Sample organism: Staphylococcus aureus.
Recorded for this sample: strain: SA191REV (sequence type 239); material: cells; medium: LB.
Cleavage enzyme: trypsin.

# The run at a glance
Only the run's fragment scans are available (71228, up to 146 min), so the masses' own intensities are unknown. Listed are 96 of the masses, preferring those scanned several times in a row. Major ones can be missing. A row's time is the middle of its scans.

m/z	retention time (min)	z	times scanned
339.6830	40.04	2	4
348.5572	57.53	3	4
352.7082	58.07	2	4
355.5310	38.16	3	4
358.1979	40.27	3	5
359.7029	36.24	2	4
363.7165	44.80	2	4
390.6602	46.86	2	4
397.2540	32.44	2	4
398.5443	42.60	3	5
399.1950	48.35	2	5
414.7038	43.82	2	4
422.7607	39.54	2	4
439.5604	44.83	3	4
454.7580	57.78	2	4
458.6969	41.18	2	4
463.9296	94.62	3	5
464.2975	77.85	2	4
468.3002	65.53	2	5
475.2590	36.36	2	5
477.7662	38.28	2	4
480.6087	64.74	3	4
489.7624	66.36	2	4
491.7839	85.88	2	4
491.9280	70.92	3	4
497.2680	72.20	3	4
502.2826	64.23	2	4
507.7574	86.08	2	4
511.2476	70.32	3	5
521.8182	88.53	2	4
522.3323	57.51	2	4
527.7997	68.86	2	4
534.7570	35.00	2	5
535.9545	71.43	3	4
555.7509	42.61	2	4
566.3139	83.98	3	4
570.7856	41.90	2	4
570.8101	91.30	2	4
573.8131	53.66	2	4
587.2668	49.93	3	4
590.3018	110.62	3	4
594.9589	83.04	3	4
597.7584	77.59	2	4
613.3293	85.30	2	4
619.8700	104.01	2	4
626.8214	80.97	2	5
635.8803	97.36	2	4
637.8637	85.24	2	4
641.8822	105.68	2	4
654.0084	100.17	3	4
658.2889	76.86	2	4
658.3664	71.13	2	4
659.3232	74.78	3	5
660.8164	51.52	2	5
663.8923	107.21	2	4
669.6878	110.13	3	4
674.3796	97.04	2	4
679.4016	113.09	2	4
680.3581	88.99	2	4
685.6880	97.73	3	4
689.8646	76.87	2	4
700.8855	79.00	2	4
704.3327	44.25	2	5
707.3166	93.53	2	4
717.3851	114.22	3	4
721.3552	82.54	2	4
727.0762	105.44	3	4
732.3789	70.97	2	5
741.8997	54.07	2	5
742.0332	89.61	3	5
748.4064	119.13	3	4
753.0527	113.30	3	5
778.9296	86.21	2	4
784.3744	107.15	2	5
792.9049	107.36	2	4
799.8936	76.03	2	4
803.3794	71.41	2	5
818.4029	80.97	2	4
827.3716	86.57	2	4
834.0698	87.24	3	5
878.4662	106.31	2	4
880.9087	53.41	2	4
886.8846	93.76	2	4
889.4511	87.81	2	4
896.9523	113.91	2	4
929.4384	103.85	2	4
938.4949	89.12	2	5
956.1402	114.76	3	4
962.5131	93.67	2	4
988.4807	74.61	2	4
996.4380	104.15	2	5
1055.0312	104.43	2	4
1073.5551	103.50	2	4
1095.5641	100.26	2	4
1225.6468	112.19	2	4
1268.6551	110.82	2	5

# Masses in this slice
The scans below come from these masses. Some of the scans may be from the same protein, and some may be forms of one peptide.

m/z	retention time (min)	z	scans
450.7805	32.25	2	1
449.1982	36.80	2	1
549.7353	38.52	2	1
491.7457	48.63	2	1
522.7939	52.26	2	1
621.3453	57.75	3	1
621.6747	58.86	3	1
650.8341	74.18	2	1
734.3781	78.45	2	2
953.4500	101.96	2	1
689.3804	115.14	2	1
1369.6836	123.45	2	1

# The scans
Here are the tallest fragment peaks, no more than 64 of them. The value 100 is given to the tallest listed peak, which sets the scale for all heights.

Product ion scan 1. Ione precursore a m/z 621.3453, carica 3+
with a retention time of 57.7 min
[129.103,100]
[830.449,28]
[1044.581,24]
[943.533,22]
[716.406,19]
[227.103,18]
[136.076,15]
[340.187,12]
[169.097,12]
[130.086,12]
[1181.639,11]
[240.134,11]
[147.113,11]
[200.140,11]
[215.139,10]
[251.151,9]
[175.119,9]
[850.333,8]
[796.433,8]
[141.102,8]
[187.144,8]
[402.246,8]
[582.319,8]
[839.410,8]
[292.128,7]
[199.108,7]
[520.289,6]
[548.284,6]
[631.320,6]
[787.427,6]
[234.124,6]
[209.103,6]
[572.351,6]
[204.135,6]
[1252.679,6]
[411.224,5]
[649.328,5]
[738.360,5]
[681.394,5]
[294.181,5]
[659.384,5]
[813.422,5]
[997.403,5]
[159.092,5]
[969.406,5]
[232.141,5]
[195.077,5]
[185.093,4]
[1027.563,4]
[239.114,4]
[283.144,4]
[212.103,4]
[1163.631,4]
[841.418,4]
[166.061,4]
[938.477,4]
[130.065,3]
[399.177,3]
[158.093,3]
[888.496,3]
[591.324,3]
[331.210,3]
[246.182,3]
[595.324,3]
Peptide call: AAKPELAHTLNGSGLAVGR
Match confidence: near certain, 99%
From: Serine--tRNA ligase (serS, P61083)
Fragment ions: y1-NH3 158.093, y1 175.119, y2 232.141, b5-H2O²⁺ 240.134, y3 331.210, internal-PEL 340.187, y4 402.246, internal-PELA 411.224, internal-PELAH 548.284, y6 572.351, y12-H2O²⁺ 582.319, y12²⁺ 591.324, internal-PELAHT 649.328, y7 659.384, b7 681.394, y8 716.406, y16-H2O²⁺ 787.427, y16²⁺ 796.433, y9-NH3 813.422, y9 830.449, y10 943.533, y11-NH3 1027.563, y11 1044.581, y12-H2O 1163.631, y12 1181.639, y13 1252.679

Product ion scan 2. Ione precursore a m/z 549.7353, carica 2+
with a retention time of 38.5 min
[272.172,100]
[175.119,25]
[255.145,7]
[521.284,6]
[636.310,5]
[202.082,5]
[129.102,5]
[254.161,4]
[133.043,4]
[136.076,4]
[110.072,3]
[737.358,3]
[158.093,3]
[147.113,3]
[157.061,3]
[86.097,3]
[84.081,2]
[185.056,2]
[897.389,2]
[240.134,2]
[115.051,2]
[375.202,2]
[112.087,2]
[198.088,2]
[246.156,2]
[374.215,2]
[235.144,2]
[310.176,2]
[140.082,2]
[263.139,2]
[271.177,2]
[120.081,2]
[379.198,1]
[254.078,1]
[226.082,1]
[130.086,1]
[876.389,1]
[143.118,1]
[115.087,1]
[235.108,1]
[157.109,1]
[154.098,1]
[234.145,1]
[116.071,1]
Peptide call: SNC(cam)TDFQAR
Match confidence: near certain, 99%
From: Serine--tRNA ligase (serS, P61083)
Fragment ions: immonium R-NH3 112.087, immonium F 120.081, immonium C(cam) 133.043, y1-H2O 157.109, y1-NH3 158.093, y1 175.119, b2-NH3 185.056, b2 202.082, y2 246.156, y3 374.215, y4 521.284, y5 636.310, y6 737.358, y7 897.389

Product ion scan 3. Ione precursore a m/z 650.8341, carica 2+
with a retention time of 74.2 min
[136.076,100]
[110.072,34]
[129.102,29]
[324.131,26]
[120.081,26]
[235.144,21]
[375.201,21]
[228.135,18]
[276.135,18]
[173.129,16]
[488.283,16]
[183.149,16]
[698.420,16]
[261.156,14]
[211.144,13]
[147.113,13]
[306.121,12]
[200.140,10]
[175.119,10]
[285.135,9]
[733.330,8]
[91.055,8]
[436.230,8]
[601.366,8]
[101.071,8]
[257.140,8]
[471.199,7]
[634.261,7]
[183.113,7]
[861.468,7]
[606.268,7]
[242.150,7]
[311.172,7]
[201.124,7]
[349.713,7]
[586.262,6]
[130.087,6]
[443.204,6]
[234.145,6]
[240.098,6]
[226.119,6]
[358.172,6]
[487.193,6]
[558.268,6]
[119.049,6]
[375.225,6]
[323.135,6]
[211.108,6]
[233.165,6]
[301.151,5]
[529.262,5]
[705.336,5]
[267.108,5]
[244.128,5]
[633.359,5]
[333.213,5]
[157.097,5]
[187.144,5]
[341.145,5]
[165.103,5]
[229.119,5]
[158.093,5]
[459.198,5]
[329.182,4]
Peptide call: KANYRIDYEK as its M+1 isotope
Match confidence: long shot, 35%
From: Uncharacterized protein (A1IHM0), if the peptide is right
Fragment ions: y1-H2O 129.102, y1-NH3 130.087, immonium Y 136.076, y1 147.113, b2-NH3 183.113, b2 200.140, b5 633.359, b7 861.468

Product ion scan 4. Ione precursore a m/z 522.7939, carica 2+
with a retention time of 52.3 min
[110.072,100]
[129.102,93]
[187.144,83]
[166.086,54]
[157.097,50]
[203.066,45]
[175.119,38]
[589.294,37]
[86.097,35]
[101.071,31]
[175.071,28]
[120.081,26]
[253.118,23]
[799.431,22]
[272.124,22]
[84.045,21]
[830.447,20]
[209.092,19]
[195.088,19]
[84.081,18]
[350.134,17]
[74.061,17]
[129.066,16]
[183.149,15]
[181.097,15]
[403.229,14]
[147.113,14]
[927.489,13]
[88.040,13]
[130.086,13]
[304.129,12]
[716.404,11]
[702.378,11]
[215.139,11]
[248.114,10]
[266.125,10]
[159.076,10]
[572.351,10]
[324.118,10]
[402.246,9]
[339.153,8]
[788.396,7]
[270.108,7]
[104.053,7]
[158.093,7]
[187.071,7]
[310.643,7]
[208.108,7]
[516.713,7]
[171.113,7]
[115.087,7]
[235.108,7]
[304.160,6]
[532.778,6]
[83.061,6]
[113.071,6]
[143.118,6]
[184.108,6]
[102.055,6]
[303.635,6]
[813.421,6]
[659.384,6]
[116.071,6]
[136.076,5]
Compared with scan 1, this peptide measures about 817.44 Da lighter. The peaks in common include that scan's y1, y4, y6, y7, y8 and y9.
Peptide call: TLNGSGLAVGR
Match confidence: very likely, 95%
From: Serine--tRNA ligase (serS, P61083)
Fragment ions: a1 74.061, immonium L/I 86.097, y1-NH3 158.093, y1 175.119, a2 187.144, b2 215.139, y4 402.246, y6 572.351, y7 659.384, y8 716.404, y9-NH3 813.421, y9 830.447

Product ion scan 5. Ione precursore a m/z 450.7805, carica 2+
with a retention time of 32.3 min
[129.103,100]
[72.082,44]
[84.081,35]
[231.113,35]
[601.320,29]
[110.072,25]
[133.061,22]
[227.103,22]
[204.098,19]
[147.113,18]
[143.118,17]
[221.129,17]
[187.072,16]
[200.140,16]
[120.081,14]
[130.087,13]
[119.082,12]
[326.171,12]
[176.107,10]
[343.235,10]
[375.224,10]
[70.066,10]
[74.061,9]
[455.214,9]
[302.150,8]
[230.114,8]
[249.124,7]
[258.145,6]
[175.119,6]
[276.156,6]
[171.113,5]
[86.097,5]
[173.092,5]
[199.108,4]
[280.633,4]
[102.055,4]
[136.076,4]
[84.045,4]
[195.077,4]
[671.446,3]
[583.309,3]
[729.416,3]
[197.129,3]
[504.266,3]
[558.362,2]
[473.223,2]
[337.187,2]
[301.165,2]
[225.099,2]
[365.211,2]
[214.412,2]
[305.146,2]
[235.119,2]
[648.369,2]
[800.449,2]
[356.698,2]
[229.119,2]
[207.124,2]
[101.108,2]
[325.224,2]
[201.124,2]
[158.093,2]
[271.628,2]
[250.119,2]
Peptide call: TQISKPVK
Match confidence: near certain, 98%
From: Serine--tRNA ligase (serS, P61083)
Fragment ions: immonium P 70.066, immonium V 72.082, a1 74.061, immonium Q-NH3 84.045, immonium K-NH3 84.081, immonium L/I 86.097, immonium K 101.108, y1-H2O 129.103, y1-NH3 130.087, y1 147.113, b2 230.114, y3-H2O 325.224, b3-NH3 326.171, y3 343.235, y5 558.362, y6 671.446
Looks chimeric with: VAKPEVEK [z=2] - b2 171.113, y2 276.156, y3 375.224, y4 504.266, y5 601.320, y6 729.416, y7 800.449

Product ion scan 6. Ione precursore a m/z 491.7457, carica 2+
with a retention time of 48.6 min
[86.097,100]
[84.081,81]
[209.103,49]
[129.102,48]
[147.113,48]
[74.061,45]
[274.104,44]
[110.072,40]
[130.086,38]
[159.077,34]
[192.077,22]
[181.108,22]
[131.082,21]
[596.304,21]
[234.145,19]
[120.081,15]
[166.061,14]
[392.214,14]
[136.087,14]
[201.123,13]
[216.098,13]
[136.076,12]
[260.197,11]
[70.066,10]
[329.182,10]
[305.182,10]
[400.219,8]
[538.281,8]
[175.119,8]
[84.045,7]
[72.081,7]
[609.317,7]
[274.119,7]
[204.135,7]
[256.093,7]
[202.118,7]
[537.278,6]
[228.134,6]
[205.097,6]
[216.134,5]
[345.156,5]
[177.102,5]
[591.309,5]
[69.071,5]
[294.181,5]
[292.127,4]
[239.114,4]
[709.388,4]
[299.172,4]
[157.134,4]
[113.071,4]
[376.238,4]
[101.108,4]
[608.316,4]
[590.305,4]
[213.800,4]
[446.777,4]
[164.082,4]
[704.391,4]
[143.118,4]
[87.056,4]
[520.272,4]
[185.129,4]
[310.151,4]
Peptide call: TGDIGFSASK
Match confidence: near certain, 99%
From: Serine--tRNA ligase (serS, P61083)
Fragment ions: a1 74.061, immonium K-NH3 84.081, immonium L/I 86.097, immonium K 101.108, immonium F 120.081, y1-H2O 129.102, y1-NH3 130.086, a2 131.082, y1 147.113, b2 159.077, internal-GF-CO 177.102, internal-GF 205.097, y2-H2O 216.134, y2 234.145, b3-H2O 256.093, b3 274.104, internal-GFS-H2O 274.119, internal-GFS 292.127, y3 305.182, y4 392.214, y6 596.304, y7 709.388

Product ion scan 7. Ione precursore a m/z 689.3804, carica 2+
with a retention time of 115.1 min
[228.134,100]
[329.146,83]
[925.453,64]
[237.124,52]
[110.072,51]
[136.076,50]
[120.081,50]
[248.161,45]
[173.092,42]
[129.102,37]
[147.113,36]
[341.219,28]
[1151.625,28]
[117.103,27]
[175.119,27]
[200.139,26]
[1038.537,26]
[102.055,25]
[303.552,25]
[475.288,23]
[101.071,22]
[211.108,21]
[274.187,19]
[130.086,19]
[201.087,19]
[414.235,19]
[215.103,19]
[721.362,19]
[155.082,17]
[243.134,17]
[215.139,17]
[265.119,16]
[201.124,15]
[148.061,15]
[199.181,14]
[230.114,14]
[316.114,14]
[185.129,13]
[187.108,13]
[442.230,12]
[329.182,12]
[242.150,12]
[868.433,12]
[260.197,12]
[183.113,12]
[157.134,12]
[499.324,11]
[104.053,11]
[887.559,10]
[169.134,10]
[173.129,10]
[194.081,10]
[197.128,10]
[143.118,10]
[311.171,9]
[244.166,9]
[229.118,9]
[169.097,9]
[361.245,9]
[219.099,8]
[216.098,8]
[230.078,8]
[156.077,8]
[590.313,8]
Peptide call: no confident match
Seems to contain ions of: VQLIGFGNFEVR [z=2] - y1 175.119, b2 228.134, y2 274.187, b3 341.219, y6 721.362, y7 868.433, y8 925.453, y9 1038.537, y10 1151.625

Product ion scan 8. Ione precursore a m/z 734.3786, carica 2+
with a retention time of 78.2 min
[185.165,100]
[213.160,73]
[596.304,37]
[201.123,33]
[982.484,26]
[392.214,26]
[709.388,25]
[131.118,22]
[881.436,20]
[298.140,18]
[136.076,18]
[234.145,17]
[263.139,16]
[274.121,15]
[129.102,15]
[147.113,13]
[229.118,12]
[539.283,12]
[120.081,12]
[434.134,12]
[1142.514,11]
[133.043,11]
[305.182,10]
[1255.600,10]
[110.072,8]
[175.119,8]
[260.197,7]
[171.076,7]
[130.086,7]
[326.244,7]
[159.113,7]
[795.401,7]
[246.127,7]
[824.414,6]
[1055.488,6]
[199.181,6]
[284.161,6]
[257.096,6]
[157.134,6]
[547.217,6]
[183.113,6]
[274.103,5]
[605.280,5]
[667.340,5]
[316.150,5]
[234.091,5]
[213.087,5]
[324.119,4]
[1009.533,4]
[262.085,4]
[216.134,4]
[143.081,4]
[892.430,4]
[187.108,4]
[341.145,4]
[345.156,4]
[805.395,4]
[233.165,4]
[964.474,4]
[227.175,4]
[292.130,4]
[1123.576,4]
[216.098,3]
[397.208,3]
Relative to scan 6, the neutral mass is about 485.27 Da heavier. Recurring here: that scan's y1, y2, y3, y4, y6 and y7.
Peptide call: VILC(cam)TGDIGFSASK
Match confidence: near certain, 99%
From: Serine--tRNA ligase (serS, P61083)
Fragment ions: immonium F 120.081, y1-H2O 129.102, y1-NH3 130.086, immonium C(cam) 133.043, y1 147.113, a2 185.165, internal-IL-CO 199.181, internal-DI-CO 201.123, b2 213.160, y2-H2O 216.134, internal-IL 227.175, internal-DI 229.118, internal-C(cam)T-CO 234.091, y2 234.145, internal-LC(cam)-CO 246.127, internal-C(cam)T 262.085, internal-TGD 274.103, internal-LC(cam) 274.121, internal-GFS 292.130, y3 305.182, b3 326.244, y4 392.214, internal-C(cam)TGD 434.134, y5 539.283, y6 596.304, y7 709.388, y8 824.414, y9 881.436, y10-H2O 964.474, y10 982.484, y11 1142.514, y12 1255.600
Looks chimeric with: ETLNTLQSLYER [z=2] - y1 175.119, y5 667.340, y6 795.401, y8 1009.533, y9 1123.576

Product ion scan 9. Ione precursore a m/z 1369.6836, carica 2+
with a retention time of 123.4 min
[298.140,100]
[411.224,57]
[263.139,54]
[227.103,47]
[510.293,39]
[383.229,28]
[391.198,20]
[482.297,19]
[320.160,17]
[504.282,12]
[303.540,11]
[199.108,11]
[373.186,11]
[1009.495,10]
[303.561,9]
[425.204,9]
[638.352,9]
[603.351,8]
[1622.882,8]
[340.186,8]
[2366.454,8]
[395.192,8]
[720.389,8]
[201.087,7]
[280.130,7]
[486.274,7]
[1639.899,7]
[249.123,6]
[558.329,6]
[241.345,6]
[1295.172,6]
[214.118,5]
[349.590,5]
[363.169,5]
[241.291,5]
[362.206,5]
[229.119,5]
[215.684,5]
Peptide call: TFAAIVENYQNEDGTVTIPEALVPF
Match confidence: very likely, 90%
From: Serine--tRNA ligase (serS, P61083)
Fragment ions: b2 249.123, y2 263.139, internal-PEA-H2O 280.130, internal-PEA 298.140, b3 320.160, internal-IPE 340.186, y3 362.206, b4-H2O 373.186, b4 391.198, internal-IPEA 411.224, b5-H2O 486.274, b5 504.282, internal-PEALV 510.293, b6 603.351, b9 1009.495

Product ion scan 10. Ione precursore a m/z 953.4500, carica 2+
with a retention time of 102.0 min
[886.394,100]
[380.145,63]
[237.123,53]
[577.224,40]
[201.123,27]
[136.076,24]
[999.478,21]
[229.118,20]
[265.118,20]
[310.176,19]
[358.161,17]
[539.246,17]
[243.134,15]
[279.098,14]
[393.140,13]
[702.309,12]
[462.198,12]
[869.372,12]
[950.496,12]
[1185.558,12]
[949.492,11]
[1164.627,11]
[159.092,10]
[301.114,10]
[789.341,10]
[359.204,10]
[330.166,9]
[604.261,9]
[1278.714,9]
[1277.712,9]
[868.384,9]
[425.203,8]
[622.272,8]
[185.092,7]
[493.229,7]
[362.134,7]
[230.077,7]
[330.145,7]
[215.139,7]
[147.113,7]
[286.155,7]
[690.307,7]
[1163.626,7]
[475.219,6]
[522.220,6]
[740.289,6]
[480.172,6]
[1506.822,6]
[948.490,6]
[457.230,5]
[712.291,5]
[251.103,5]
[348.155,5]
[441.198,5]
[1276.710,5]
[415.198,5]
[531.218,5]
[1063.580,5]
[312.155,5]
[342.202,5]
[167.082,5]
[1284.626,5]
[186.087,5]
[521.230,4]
Peptide call: TYDIEVWLPSYNDYK
Match confidence: toss-up, 50%
Also possible: TYDLEVWLPSYNDYK (toss-up, 50%)
The I/L forms fit the peaks equally well.
From: Serine--tRNA ligase (serS, P61083)
Fragment ions, taking the likeliest candidate: immonium Y 136.076, y1 147.113, immonium W 159.092, internal-PS-H2O 167.082, internal-PS 185.092, internal-DI-CO 201.123, internal-IE-CO 215.139, internal-DI 229.118, internal-ND 230.077, a2 237.123, internal-IE 243.134, internal-SY 251.103, b2 265.118, internal-YD 279.098, internal-VW 286.155, y2 310.176, internal-PSY-H2O 330.145, internal-IEV 342.202, internal-PSY 348.155, internal-DIE 358.161, b3-H2O 362.134, b3 380.145, internal-YND 393.140, internal-EVW 415.198, y3 425.203, internal-DIEV 457.230, internal-PSYN 462.198, b4-H2O 475.219, internal-SYND 480.172, b4 493.229, y4-NH3 522.220, y4 539.246, internal-PSYND 577.224, b5-H2O 604.261, b5 622.272, y5 702.309, internal-PSYNDY 740.289, y6 789.341, y7-H2O 868.384, y7-NH3 869.372, y7 886.394, y8 999.478, y9 1185.558, y10 1284.626

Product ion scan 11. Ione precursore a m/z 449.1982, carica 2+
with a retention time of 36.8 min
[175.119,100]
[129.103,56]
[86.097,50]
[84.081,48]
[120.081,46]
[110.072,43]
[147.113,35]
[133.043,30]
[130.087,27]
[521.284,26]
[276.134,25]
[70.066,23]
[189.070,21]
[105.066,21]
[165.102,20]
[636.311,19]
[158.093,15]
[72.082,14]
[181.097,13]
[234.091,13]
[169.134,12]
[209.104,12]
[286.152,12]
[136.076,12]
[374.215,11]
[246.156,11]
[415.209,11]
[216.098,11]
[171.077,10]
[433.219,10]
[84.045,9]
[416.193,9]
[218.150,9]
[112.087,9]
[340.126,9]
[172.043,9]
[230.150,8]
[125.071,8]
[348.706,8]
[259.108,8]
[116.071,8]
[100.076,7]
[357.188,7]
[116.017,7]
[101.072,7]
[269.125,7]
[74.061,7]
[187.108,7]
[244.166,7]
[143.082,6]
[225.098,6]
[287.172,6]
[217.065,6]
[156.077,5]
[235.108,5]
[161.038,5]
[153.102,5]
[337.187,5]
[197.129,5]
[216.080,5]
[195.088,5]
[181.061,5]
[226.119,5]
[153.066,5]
Relative to scan 2, this peptide measures about 201.07 Da lighter. Shared peaks include that scan's y1, y2, y3, y4 and y5.
Peptide call: C(cam)TDFQAR
Match confidence: near certain, 99%
From: Serine--tRNA ligase (serS, P61083)
Fragment ions: immonium T 74.061, immonium Q-NH3 84.045, immonium Q 101.072, immonium R-NH3 112.087, immonium F 120.081, a1 133.043, y1-NH3 158.093, y1 175.119, a2 234.091, y2 246.156, y3-NH3 357.188, y3 374.215, y4 521.284, y5 636.311

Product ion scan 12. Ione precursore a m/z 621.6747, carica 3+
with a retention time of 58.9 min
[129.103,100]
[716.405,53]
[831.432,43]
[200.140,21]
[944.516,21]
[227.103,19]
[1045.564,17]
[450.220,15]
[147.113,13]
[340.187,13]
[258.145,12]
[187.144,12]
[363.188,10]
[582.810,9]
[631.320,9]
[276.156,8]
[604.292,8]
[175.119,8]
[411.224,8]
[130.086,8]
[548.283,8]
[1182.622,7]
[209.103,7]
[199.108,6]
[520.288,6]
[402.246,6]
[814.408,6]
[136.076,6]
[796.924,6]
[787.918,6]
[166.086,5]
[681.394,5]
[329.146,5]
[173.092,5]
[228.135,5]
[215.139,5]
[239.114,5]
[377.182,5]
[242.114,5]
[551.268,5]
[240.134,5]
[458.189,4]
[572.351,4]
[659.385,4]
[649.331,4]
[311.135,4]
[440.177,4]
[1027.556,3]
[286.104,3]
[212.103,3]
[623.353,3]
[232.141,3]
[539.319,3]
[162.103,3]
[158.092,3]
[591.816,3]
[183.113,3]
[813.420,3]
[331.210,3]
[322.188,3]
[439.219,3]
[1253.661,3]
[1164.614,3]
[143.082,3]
Relative to scan 1, the neutral mass is about 0.99 Da heavier. Shared peaks include scan 1's b7, y1, y2, y3, y4, y6, y7 and y8. Moved by the same mass, divided by the ion's charge: that scan's y9 to 831.432, y10 to 944.516, y11 to 1045.564, y12 to 1182.622, y12²⁺ to 591.816.
Peptide call: AAKPELAHTLN(deam)GSGLAVGR
Match confidence: near certain, 99%
From: Serine--tRNA ligase (serS, P61083)
Fragment ions: b2 143.082, y1-NH3 158.092, y1 175.119, internal-AVG 228.135, y2 232.141, b5-H2O²⁺ 240.134, internal-SGL 258.145, internal-LAH 322.188, y3 331.210, internal-PEL 340.187, y4 402.246, internal-PELA 411.224, internal-PELAH 548.283, y6 572.351, y12-H2O²⁺ 582.810, y12²⁺ 591.816, internal-PELAHT 649.331, y7 659.385, b7 681.394, y8 716.405, y16-H2O²⁺ 787.918, y16²⁺ 796.924, y9-H2O 813.420, y9-NH3 814.408, y9 831.432, y10 944.516, y11-H2O 1027.556, y11 1045.564, y12-H2O 1164.614, y12 1182.622, y13 1253.661

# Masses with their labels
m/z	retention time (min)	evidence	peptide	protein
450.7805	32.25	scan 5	TQISKPVK	serS
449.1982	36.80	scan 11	C(cam)TDFQAR	serS
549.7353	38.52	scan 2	SNC(cam)TDFQAR	serS
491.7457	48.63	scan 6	TGDIGFSASK	serS
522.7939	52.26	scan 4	TLNGSGLAVGR	serS
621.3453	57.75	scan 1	AAKPELAHTLNGSGLAVGR	serS
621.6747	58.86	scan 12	AAKPELAHTLN(deam)GSGLAVGR	serS
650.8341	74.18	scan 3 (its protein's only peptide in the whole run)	KANYRIDYEK as its M+1 isotope (only a guess)	Uncharacterized protein (A1IHM0), if the peptide is right (rests on one peptide)
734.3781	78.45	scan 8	VILC(cam)TGDIGFSASK	serS
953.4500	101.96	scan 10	TYDIEVWLPSYNDYK (I or L uncertain)	serS
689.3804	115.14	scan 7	unknown	-
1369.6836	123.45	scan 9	TFAAIVENYQNEDGTVTIPEALVPF	serS

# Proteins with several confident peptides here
- Scans 1, 2, 4, 5, 6, 8, 9, 10, 11 and 12: 9 peptides of Serine--tRNA ligase (serS, P61083). These scans cover residues 320-348, 354-362, 373-416 and 421-428 of its 428 residues.